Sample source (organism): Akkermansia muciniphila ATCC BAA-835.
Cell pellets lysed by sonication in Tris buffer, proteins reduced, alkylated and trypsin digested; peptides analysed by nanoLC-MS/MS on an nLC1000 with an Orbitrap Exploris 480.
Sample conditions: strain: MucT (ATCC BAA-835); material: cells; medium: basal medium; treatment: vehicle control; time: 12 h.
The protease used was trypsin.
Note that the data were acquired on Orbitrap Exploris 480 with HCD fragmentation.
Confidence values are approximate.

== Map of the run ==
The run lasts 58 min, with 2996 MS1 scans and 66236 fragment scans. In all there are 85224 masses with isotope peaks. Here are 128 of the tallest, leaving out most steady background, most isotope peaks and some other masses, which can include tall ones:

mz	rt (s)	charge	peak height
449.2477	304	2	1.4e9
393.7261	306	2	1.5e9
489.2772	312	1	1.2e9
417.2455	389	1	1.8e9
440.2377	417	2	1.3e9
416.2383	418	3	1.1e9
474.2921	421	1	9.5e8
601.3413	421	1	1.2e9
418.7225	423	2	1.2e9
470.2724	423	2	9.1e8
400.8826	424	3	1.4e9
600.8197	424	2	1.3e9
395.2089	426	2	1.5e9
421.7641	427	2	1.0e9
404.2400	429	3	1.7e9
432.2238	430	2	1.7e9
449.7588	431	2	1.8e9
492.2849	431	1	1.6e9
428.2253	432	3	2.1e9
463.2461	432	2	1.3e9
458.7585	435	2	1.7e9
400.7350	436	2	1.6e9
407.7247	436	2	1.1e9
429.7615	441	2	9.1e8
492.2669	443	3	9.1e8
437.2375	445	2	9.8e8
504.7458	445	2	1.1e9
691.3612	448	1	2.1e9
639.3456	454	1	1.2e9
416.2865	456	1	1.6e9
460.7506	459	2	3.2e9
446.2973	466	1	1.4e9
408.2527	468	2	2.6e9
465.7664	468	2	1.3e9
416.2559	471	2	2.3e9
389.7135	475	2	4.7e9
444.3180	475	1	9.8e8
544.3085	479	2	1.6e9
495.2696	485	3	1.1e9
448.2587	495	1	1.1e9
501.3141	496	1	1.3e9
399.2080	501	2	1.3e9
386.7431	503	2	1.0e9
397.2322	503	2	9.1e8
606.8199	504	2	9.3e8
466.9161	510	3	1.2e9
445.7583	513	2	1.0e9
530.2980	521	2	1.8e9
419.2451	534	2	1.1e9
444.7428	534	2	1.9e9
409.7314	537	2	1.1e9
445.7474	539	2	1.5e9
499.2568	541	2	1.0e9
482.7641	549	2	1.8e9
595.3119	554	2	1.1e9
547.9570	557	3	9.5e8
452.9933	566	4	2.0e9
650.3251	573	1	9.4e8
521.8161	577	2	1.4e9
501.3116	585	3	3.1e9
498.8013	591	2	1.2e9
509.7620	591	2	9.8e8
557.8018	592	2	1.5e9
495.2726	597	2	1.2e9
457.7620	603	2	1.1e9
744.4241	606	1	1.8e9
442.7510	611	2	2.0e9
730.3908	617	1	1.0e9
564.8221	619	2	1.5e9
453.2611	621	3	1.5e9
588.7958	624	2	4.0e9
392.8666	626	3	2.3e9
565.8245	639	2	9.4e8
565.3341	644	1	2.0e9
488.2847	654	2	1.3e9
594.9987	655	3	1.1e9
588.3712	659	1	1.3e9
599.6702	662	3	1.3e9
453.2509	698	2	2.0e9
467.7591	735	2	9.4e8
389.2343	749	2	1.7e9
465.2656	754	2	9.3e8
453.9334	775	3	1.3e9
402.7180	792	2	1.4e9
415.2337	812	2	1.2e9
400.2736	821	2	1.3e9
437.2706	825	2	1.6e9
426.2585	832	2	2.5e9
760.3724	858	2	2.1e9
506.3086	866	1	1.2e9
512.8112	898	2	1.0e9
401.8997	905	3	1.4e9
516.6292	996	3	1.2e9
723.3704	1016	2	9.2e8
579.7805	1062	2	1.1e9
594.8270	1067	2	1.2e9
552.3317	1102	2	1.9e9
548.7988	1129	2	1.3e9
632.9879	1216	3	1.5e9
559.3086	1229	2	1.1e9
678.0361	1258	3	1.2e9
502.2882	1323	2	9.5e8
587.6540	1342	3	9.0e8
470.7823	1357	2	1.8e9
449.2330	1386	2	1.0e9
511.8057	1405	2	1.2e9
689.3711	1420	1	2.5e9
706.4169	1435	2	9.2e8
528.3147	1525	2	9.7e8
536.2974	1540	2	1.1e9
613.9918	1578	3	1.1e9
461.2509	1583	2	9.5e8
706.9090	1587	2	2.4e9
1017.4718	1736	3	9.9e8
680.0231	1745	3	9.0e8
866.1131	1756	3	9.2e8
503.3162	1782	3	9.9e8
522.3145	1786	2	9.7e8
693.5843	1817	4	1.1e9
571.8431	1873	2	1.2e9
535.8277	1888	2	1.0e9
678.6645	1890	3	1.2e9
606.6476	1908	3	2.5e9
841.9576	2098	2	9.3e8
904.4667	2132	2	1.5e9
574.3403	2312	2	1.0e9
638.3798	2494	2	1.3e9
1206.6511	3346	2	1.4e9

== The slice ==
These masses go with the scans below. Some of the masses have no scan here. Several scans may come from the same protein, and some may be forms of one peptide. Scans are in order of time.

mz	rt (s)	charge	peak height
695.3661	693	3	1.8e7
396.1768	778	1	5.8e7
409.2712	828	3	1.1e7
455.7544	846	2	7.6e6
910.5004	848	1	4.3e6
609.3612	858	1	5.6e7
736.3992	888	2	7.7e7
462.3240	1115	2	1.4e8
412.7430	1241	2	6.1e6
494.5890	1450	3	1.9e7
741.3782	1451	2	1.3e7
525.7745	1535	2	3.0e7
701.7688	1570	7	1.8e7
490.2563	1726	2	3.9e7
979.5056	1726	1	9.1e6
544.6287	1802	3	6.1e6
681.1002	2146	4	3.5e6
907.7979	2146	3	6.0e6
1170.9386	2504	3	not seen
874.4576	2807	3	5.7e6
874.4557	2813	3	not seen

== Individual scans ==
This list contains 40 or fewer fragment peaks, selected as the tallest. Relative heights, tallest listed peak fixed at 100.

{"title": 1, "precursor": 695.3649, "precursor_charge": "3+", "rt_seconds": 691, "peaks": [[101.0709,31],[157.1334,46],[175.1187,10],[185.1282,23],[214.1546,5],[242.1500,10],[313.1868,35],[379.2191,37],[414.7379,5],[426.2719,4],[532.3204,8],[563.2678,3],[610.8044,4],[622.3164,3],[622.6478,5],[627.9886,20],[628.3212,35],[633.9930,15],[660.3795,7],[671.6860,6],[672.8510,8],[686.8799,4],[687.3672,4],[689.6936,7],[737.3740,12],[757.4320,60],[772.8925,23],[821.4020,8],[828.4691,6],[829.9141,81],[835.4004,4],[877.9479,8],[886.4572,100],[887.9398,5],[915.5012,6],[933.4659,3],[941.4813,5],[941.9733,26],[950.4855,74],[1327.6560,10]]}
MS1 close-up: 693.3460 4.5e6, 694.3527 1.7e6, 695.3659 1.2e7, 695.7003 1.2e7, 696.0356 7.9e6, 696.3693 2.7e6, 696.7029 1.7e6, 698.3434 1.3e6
Leading candidate: ALQLNAEREGSSAPQTQKR
Assignment confidence: 99%
Runners-up: nothing close
Protein: Sel1 domain protein repeat-containing protein (Amuc_0225, B2UMB9)
Labelled peaks: y1 = 175.1187, y4 = 532.3204, y5 = 660.3795, y6 = 757.4320, y6++ = 379.2191, y7 = 828.4691, y7++ = 414.7379, y8 = 915.5012, y12++ = 672.8510, y13++ = 737.3740, y14++ = 772.8925, y15++ = 829.9141, y16++ = 886.4572, y17++ = 950.4855, y17+++ = 633.9930, y18+++ = 671.6860, b2 = 185.1282, b3 = 313.1868, b4 = 426.2719, b13 = 1327.6560, y15-NH3++ = 821.4020, y16-NH3++ = 877.9479, y17-H2O++ = 941.4813, y17-NH3++ = 941.9733, a2 = 157.1334, precursor-NH3+++ = 689.6936, internal LQ-CO = 214.1546, internal LQ = 242.1500, immonium Q = 101.0709

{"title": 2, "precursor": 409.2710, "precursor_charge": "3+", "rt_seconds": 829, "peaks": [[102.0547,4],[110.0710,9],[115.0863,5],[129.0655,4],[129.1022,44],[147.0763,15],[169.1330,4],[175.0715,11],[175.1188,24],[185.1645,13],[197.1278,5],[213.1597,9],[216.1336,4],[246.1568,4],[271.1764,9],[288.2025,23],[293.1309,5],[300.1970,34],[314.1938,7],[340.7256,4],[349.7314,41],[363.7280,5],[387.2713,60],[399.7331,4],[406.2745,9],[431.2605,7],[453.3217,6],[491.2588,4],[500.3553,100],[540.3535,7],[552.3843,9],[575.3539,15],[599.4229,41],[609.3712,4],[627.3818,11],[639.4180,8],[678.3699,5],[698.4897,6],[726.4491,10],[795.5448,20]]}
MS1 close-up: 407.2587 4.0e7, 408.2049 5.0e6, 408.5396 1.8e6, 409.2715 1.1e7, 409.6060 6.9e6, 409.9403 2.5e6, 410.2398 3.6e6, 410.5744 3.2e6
Leading candidate: SSKKPVVLVIR
Assignment confidence: 99%
Runners-up: nothing close
Protein: 2,3-bisphosphoglycerate-independent phosphoglycerate mutase (gpmI, B2UMU5)
Labelled peaks: y1 = 175.1188, y2 = 288.2025, y3 = 387.2713, y4 = 500.3553, y5 = 599.4229, y6 = 698.4897, y7 = 795.5448, b2 = 175.0715, b4 = 431.2605, b4++ = 216.1336, b6 = 627.3818, b6++ = 314.1938, b7 = 726.4491, b7++ = 363.7280, y2-NH3 = 271.1764, b6-H2O = 609.3712, a2 = 147.0763, internal PV-CO = 169.1330, internal VL-CO = 185.1645, internal PV = 197.1278, internal VL = 213.1597

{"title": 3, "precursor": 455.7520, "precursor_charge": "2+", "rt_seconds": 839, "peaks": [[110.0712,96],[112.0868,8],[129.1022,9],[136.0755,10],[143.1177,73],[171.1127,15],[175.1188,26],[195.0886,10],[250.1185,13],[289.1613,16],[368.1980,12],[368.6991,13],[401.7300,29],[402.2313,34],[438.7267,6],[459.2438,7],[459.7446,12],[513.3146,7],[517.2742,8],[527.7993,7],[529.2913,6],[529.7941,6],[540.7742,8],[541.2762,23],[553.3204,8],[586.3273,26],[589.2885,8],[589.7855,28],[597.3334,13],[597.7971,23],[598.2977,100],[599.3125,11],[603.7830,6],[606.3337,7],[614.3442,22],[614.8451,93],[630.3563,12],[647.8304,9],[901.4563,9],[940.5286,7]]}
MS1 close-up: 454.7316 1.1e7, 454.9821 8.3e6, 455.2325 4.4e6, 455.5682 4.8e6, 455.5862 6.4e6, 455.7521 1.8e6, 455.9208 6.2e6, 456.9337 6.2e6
Leading candidate: NPLGPDVAK
Assignment confidence: 90%
Runners-up: nothing close
Protein: 2,3-bisphosphoglycerate-independent phosphoglycerate mutase (gpmI, B2UMU5)
Labelled peaks: y5 = 529.2913, y6 = 586.3273, y1-H2O = 129.1022

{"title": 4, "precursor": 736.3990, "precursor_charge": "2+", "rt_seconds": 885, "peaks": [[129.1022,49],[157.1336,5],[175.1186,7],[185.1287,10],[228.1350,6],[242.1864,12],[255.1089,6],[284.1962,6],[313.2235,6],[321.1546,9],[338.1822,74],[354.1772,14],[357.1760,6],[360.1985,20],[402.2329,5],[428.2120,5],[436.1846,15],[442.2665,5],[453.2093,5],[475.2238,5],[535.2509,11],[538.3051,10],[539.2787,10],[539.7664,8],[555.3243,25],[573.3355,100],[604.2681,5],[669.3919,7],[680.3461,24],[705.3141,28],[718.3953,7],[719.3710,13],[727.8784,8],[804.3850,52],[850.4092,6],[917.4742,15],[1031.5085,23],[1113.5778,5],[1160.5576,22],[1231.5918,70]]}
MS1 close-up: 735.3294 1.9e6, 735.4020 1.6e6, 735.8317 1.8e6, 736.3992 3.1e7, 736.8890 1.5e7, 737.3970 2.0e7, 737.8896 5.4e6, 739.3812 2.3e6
Leading candidate: KALQLNAEREGSR
Assignment confidence: 50%
Runners-up: nothing close
Protein: a variant or close relative of Sel1 domain protein repeat-containing protein (Amuc_0225, B2UMB9), if the peptide is right
Labelled peaks: y1 = 175.1186, y7 = 804.3850, y9 = 1031.5085, b3 = 313.2235, precursor-NH3++ = 727.8784

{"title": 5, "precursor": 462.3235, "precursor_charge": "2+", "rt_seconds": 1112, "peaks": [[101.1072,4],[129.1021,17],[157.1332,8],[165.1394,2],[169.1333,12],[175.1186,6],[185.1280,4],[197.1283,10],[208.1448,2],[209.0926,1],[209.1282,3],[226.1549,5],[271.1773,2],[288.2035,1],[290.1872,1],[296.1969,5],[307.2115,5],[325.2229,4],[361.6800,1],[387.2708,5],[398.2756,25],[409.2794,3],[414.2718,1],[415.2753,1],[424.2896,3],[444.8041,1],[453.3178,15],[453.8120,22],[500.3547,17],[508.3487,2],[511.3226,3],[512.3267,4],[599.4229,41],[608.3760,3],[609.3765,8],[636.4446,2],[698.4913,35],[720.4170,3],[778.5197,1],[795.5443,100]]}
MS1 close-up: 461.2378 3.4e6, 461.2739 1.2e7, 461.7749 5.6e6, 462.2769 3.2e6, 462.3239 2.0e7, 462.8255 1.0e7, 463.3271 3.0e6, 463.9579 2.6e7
Against scan 2, this peptide measures about 302.16 Da lighter. The peaks in common include scan 2's y1, y2, y3, y4, y5, y6 and y7. Moved by the same mass: that scan's b6 to 325.2229 (b3 here), b7 to 424.2896 (b4 here).
Leading candidate: KPVVLVIR
Assignment confidence: 99%
Runners-up: nothing close
Protein: 2,3-bisphosphoglycerate-independent phosphoglycerate mutase (gpmI, B2UMU5)
Labelled peaks: y1 = 175.1186, y2 = 288.2035, y3 = 387.2708, y4 = 500.3547, y5 = 599.4229, y6 = 698.4913, y7 = 795.5443, y7++ = 398.2756, b2 = 226.1549, b3 = 325.2229, b4 = 424.2896, b6 = 636.4446, y2-NH3 = 271.1773, y7-NH3 = 778.5197, b2-H2O = 208.1448, b2-NH3 = 209.1282, b3-H2O = 307.2115, a1 = 101.1072, precursor-H2O++ = 453.3178, precursor-NH3++ = 453.8120, internal PV-CO = 169.1333, internal PV = 197.1283, internal PVV = 296.1969, internal PVVL = 409.2794, internal PVVLV = 508.3487

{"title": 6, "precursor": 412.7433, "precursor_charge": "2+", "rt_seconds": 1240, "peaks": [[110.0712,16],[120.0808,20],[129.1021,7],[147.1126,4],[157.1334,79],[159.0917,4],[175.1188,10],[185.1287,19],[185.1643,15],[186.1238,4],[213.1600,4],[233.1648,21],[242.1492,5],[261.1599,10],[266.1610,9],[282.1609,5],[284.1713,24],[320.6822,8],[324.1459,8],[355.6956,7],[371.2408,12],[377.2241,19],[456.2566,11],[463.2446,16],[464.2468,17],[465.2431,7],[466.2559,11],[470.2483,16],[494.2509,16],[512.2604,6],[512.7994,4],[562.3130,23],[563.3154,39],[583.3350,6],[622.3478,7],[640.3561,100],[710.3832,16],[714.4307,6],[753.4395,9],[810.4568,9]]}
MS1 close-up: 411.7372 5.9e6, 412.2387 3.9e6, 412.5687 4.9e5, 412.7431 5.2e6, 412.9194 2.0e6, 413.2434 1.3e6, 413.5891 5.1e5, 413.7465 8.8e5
Leading candidate: ALGLWHK
Assignment confidence: 99%
Runners-up: nothing close
Protein: Sel1 domain protein repeat-containing protein (Amuc_0225, B2UMB9)
Labelled peaks: y1 = 147.1126, y2 = 284.1713, y3 = 470.2483, y4 = 583.3350, y5 = 640.3561, y5++ = 320.6822, y6 = 753.4395, y6++ = 377.2241, b2 = 185.1287, b3 = 242.1492, y1-H2O = 129.1021, y2-H2O = 266.1610, a2 = 157.1334, internal WH = 324.1459, internal GLWH = 494.2509, immonium H = 110.0712, immonium W = 159.0917

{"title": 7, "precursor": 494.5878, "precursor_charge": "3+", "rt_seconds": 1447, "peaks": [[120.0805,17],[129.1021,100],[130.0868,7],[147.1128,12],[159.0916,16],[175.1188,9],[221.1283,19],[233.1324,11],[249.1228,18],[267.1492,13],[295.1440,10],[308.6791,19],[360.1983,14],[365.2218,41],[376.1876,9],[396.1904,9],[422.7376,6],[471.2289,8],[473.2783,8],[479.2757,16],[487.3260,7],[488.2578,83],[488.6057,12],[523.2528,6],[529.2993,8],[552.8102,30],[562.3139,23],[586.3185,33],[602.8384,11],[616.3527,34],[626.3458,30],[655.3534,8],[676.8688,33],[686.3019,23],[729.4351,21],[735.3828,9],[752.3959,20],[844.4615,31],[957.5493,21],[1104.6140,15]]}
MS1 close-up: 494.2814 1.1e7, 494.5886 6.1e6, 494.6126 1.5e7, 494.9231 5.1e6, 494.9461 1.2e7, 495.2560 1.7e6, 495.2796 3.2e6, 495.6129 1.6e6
Leading candidate: DGWGRNPLGPDVAK
Assignment confidence: 90%
Runners-up: nothing close
Protein: 2,3-bisphosphoglycerate-independent phosphoglycerate mutase (gpmI, B2UMU5)
Labelled peaks: y1 = 147.1128, y5 = 529.2993, y6 = 586.3185, y11++ = 562.3139, y12++ = 655.3534, b6 = 686.3019, y1-H2O = 129.1021, y1-NH3 = 130.0868, immonium W = 159.0916
Another precursor seems to contribute: KTFFLDLKQNAR [z=3] - y1 = 175.1188, y3 = 360.1983, y4 = 488.2578, y5 = 616.3527, y6 = 729.4351, b6 = 752.3959, y7 = 844.4615, y8 = 957.5493, y9 = 1104.6140

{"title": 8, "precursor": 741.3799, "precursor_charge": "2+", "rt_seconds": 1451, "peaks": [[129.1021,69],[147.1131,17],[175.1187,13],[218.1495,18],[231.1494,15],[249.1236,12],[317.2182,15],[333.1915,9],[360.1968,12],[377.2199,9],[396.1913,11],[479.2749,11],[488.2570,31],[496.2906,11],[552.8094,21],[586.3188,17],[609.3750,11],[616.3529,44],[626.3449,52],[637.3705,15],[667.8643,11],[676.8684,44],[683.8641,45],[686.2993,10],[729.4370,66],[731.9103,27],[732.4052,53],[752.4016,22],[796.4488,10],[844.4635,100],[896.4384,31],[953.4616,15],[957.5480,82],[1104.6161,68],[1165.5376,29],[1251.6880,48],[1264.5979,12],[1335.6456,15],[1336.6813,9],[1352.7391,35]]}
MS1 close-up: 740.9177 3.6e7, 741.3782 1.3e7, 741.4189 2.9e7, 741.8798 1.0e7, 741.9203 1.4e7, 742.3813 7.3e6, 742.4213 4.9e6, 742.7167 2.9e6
Same neutral mass as scan 7, in a different charge state and at about the same time. The peaks in common include that scan's b6, y1 and y6.
Leading candidate: DGWGRNPLGPDVAK
Assignment confidence: 99%
Runners-up: nothing close
Protein: 2,3-bisphosphoglycerate-independent phosphoglycerate mutase (gpmI, B2UMU5)
Labelled peaks: y1 = 147.1131, y2 = 218.1495, y3 = 317.2182, y6 = 586.3188, y8 = 796.4488, y13++ = 683.8641, b6 = 686.2993, b8 = 896.4384, b9 = 953.4616, b11 = 1165.5376, b12 = 1264.5979, b13 = 1335.6456, y1-H2O = 129.1021
Another precursor seems to contribute: KTFFLDLKQNAR [z=2] - y1 = 175.1187, y3 = 360.1968, b3 = 377.2199, y4 = 488.2570, y5 = 616.3529, b5 = 637.3705, y6 = 729.4370, b6 = 752.4016, y7 = 844.4635, y8 = 957.5480, y9 = 1104.6161, y10 = 1251.6880, y11 = 1352.7391

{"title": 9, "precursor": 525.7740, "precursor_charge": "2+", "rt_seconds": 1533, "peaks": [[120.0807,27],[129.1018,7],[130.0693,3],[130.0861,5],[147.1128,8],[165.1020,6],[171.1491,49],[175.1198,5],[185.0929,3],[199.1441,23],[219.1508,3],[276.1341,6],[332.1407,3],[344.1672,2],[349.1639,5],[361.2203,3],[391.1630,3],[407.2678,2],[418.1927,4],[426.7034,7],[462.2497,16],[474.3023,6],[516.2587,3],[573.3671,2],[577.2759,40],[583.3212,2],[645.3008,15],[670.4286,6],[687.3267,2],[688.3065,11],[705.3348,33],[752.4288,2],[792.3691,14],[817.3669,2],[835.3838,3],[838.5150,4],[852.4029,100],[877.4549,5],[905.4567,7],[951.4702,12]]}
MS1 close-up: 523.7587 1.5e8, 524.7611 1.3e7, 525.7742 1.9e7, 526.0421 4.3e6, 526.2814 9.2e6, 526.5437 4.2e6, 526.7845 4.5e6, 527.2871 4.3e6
Leading candidate: VVFQDLC[Propionamide]R
Assignment confidence: 90%
Runners-up: nothing close
Protein: 2,3-bisphosphoglycerate-independent phosphoglycerate mutase (gpmI, B2UMU5)
Labelled peaks: y1 = 175.1198, y2 = 349.1639, y3 = 462.2497, y4 = 577.2759, y5 = 705.3348, y6 = 852.4029, y6++ = 426.7034, y7 = 951.4702, b2 = 199.1441, y2-NH3 = 332.1407, y5-H2O = 687.3267, y5-NH3 = 688.3065, y5-H2O++ = 344.1672, y6-NH3 = 835.3838, y6-NH3++ = 418.1927, a2 = 171.1491, internal FQ = 276.1341, internal FQD = 391.1630, immonium F = 120.0807

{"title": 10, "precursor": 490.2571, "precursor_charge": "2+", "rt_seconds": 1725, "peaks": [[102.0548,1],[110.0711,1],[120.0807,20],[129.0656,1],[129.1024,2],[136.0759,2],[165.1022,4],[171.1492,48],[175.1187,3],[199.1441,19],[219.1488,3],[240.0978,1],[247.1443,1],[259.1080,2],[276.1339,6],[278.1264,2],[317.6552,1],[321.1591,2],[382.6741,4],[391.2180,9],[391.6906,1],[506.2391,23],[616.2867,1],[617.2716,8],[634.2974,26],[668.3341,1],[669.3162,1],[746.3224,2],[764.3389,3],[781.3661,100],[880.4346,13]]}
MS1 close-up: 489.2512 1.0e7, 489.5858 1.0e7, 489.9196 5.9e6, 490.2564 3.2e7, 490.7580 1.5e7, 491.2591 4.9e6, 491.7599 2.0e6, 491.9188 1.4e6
Compared with scan 9, this peptide measures about 71.03 Da lighter. Shared peaks include that scan's b2 and y1. Shifted by that mass: that scan's y2 to 278.1264, y4 to 506.2391, y5 to 634.2974, y6 to 781.3661, y7 to 880.4346.
Leading candidate: VVFQDLCR
Assignment confidence: 99%
Runners-up: nothing close
Protein: 2,3-bisphosphoglycerate-independent phosphoglycerate mutase (gpmI, B2UMU5)
Labelled peaks: y1 = 175.1187, y2 = 278.1264, y4 = 506.2391, y5 = 634.2974, y5++ = 317.6552, y6 = 781.3661, y7 = 880.4346, b2 = 199.1441, y5-H2O = 616.2867, y5-NH3 = 617.2716, y6-NH3 = 764.3389, y6-NH3++ = 382.6741, a2 = 171.1492, internal VF-CO = 219.1488, internal VF = 247.1443, internal FQ = 276.1339, immonium F = 120.0807

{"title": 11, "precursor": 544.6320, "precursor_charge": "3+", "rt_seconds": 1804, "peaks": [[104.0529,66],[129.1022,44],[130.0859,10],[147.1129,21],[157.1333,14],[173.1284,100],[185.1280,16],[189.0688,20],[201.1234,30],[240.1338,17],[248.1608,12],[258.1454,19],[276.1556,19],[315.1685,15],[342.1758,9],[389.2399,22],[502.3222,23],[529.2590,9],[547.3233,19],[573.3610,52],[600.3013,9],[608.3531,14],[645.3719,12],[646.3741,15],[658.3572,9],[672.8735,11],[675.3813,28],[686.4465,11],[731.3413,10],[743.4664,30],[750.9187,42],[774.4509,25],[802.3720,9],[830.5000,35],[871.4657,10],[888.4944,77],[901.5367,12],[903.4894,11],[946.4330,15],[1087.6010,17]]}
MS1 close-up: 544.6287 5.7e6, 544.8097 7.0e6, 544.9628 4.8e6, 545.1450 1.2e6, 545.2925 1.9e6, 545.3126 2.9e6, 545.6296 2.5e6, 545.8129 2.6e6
Leading candidate: MGVEKDAASGLALLEK
Assignment confidence: 90%
Runners-up: nothing close
Protein: Sel1 domain protein repeat-containing protein (Amuc_0225, B2UMB9)
Labelled peaks: y1 = 147.1129, y2 = 276.1556, y3 = 389.2399, y4 = 502.3222, y5 = 573.3610, y6 = 686.4465, y7 = 743.4664, y8 = 830.5000, y9 = 901.5367, y11 = 1087.6010, y12++ = 608.3531, y13++ = 672.8735, y15++ = 750.9187, b2 = 189.0688, b7 = 731.3413, b8 = 802.3720, b10 = 946.4330, y1-H2O = 129.1022, y1-NH3 = 130.0859, y2-H2O = 258.1454, internal LA-CO = 157.1333, internal LA = 185.1280, immonium M = 104.0529
Another precursor seems to contribute: SLNVQWITK [z=2] - b2 = 201.1234, y2 = 248.1608, b3 = 315.1685, y4 = 547.3233, y5 = 675.3813, y6 = 774.4509, y7 = 888.4944

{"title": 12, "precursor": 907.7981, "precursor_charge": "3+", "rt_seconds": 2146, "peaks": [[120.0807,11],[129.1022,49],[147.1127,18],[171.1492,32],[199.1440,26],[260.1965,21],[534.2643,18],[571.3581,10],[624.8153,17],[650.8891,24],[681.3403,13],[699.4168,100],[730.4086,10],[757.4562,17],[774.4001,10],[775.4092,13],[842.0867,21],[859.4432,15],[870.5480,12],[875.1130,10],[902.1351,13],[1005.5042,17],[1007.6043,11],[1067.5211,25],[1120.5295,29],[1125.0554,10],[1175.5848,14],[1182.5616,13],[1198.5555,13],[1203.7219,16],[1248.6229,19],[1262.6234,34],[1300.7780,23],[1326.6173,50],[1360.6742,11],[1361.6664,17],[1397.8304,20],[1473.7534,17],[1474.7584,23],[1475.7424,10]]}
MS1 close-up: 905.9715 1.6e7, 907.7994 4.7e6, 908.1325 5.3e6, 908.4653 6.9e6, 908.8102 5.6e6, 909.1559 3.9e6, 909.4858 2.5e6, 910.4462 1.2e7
Leading candidate: VVFQDLCRVDNAIKDGSMGENAVLK
Assignment confidence: 90%
Runners-up: nothing close
Protein: 2,3-bisphosphoglycerate-independent phosphoglycerate mutase (gpmI, B2UMU5)
Labelled peaks: y1 = 147.1127, y2 = 260.1965, y7 = 730.4086, y10 = 1005.5042, y11 = 1120.5295, y12 = 1248.6229, y12++ = 624.8153, b2 = 199.1440, b10 = 1175.5848, b12 = 1360.6742, b13 = 1473.7534, y1-H2O = 129.1022, a2 = 171.1492, immonium F = 120.0807, b12 isotope = 1361.6664, b13 isotope = 1474.7584
Another precursor seems to contribute: YRVDGALYEMQPPPVHLSVPVISR [z=3] - b4 = 534.2643, y5 = 571.3581, y7 = 757.4562, b7 = 775.4092, y9 = 1007.6043, b9 = 1067.5211, b10 = 1198.5555, y11 = 1203.7219, y12 = 1300.7780, b11 = 1326.6173, y13 = 1397.8304

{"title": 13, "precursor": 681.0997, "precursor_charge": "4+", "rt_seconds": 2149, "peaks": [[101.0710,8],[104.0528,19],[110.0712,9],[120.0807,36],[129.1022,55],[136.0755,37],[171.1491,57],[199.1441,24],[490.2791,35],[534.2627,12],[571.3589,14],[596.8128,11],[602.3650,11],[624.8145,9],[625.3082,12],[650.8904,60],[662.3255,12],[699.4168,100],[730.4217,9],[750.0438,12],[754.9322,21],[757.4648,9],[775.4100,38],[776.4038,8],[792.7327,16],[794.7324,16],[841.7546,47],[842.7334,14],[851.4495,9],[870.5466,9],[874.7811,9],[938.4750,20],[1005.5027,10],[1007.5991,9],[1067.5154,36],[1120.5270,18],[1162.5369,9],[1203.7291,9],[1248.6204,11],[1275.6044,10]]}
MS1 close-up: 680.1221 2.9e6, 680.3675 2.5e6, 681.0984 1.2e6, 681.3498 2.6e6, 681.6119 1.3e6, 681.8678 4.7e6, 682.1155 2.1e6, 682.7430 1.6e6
The same neutral mass as scan 12, at another charge and at about the same time. Shared peaks include that scan's b2, y7, y10, y11, y12 and y12++.
Leading candidate: VVFQDLCRVDNAIKDGSMGENAVLK
Assignment confidence: 90%
Runners-up: nothing close
Protein: 2,3-bisphosphoglycerate-independent phosphoglycerate mutase (gpmI, B2UMU5)
Labelled peaks: y7 = 730.4217, y10 = 1005.5027, y11 = 1120.5270, y12 = 1248.6204, y12++ = 624.8145, y21+++ = 750.0438, y22+++ = 792.7327, y23+++ = 841.7546, y24+++ = 874.7811, b2 = 199.1441, y1-H2O = 129.1022, a2 = 171.1491, immonium Q = 101.0710, immonium M = 104.0528, immonium F = 120.0807
Another precursor seems to contribute: YRVDGALYEMQPPPVHLSVPVISR [z=4] - y5 = 571.3589, b6 = 662.3255, b7 = 775.4100, y8 = 870.5466, b8 = 938.4750, y9 = 1007.5991, b9 = 1067.5154, y11 = 1203.7291

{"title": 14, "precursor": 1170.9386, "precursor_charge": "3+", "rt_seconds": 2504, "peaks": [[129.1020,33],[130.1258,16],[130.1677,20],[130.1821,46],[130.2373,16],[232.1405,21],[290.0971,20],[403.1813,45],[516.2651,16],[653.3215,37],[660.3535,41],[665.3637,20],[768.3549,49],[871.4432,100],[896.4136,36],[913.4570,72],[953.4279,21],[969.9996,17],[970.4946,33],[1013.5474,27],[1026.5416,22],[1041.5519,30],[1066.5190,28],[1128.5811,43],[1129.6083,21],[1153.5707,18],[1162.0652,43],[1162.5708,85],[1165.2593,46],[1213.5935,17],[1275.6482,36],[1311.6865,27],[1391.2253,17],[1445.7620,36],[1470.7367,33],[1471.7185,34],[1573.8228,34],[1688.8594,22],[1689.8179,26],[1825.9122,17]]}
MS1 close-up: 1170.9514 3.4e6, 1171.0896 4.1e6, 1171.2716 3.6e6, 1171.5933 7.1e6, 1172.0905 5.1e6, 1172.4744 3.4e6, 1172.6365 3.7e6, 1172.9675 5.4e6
Leading candidate: MGVEKDAASGLALLEKAANGGNTPSSVYLGNIYAK with an M+1 precursor
Assignment confidence: 45%
Runners-up: nothing close
Protein: Sel1 domain protein repeat-containing protein (Amuc_0225, B2UMB9), if the peptide is right
Labelled peaks: y6 = 665.3637, y12 = 1311.6865, y18 = 1825.9122, y18++ = 913.4570, y1-H2O = 129.1020

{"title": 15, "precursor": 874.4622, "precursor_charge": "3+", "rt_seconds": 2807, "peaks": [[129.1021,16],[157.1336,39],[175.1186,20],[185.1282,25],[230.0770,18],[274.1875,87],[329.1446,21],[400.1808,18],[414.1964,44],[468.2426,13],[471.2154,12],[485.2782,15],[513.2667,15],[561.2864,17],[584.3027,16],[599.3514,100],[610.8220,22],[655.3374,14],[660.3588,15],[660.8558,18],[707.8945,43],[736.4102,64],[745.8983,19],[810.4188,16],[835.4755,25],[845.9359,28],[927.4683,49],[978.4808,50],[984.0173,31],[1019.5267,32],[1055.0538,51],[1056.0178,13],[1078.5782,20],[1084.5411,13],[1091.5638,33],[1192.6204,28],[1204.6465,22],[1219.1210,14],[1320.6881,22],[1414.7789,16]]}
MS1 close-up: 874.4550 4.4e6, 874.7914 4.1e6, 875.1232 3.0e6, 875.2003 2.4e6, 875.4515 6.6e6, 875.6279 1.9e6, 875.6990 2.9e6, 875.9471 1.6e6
Leading candidate: ALNDVAALYAEGLQNGWVHPLDVR
Assignment confidence: 90%
Runners-up: nothing close
Protein: Sel1 domain protein repeat-containing protein (Amuc_0225, B2UMB9)
Labelled peaks: y1 = 175.1186, y2 = 274.1875, y5 = 599.3514, y6 = 736.4102, y7 = 835.4755, y9 = 1078.5782, y10 = 1192.6204, y11 = 1320.6881, y13++ = 745.8983, y14++ = 810.4188, y15++ = 845.9359, y16++ = 927.4683, y17++ = 984.0173, y18++ = 1019.5267, y19++ = 1055.0538, y22++ = 1219.1210, b2 = 185.1282, b4 = 414.1964, b5 = 513.2667, b6 = 584.3027, b7 = 655.3374, y4-NH3 = 485.2782, a2 = 157.1336, internal ND = 230.0770, internal NDV = 329.1446, internal NDVA = 400.1808

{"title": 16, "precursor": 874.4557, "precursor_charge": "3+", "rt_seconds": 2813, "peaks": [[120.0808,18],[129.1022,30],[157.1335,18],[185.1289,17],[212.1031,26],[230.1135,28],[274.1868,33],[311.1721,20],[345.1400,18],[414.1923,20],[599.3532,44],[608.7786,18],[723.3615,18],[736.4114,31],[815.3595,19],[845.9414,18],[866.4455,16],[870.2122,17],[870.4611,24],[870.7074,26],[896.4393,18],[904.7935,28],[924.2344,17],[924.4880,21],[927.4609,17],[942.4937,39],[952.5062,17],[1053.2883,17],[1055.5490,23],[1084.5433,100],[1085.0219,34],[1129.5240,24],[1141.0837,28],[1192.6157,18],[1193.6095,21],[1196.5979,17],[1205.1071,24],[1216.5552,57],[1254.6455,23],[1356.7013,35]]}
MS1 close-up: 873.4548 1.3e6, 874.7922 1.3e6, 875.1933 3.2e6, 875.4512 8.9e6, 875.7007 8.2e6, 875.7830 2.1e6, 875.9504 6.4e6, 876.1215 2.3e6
Same precursor as scan 15 and at about the same time. Shared peaks include that scan's b2, b4, y2, y5, y6, y10, y15++ and y16++.
Leading candidate: ALNDVAALYAEGLQNGWVHPLDVR
Assignment confidence: 90%
Runners-up: nothing close
Protein: Sel1 domain protein repeat-containing protein (Amuc_0225, B2UMB9)
Labelled peaks: y2 = 274.1868, y5 = 599.3532, y6 = 736.4114, y10 = 1192.6157, y15++ = 845.9414, y16++ = 927.4609, b2 = 185.1289, b4 = 414.1923, a2 = 157.1335, y10 isotope = 1193.6095
Another precursor seems to contribute: GATVTNELGFVQLPWKALDQISGGSISHEEGTR [z=4] - b3 = 230.1135, y7 = 815.3595, y11 = 1129.5240, y12 = 1216.5552

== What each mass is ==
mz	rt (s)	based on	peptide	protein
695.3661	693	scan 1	ALQLNAEREGSSAPQTQKR	Sel1 domain protein repeat-containing protein (B2UMB9)
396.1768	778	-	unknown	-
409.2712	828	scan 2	SSKKPVVLVIR	gpmI
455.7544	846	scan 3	NPLGPDVAK	gpmI
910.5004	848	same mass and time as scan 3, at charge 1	NPLGPDVAK	gpmI
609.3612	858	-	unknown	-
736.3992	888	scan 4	KALQLNAEREGSR (only a guess)	a variant or close relative of Sel1 domain protein repeat-containing protein (B2UMB9), if the peptide is right
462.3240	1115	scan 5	KPVVLVIR	gpmI
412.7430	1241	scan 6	ALGLWHK	Sel1 domain protein repeat-containing protein (B2UMB9)
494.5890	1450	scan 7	DGWGRNPLGPDVAK	gpmI
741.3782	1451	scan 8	DGWGRNPLGPDVAK	gpmI
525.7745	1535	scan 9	VVFQDLC[Propionamide]R	gpmI
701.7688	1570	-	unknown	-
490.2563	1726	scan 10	VVFQDLCR	gpmI
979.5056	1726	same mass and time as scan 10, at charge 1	VVFQDLCR	gpmI
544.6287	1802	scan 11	MGVEKDAASGLALLEK	Sel1 domain protein repeat-containing protein (B2UMB9)
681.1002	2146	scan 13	VVFQDLCRVDNAIKDGSMGENAVLK	gpmI
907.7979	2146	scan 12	VVFQDLCRVDNAIKDGSMGENAVLK	gpmI
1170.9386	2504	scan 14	MGVEKDAASGLALLEKAANGGNTPSSVYLGNIYAK with an M+1 precursor (only a guess)	Sel1 domain protein repeat-containing protein (B2UMB9), if the peptide is right
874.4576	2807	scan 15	ALNDVAALYAEGLQNGWVHPLDVR	Sel1 domain protein repeat-containing protein (B2UMB9)
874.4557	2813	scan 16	ALNDVAALYAEGLQNGWVHPLDVR	Sel1 domain protein repeat-containing protein (B2UMB9)

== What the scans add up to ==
- Scans 1, 6, 11, 15 and 16: 4 peptides of Sel1 domain protein repeat-containing protein (Amuc_0225, B2UMB9). These scans cover residues 79-102, 177-183, 205-220 and 329-347 of its 347 residues. Scans 4 and 14 may belong here too.
- Scans 2, 3, 5, 7, 8, 9, 10, 12 and 13: 6 peptides of 2,3-bisphosphoglycerate-independent phosphoglycerate mutase (gpmI, B2UMU5). These scans cover residues 2-26 and 81-105 of its 514 residues.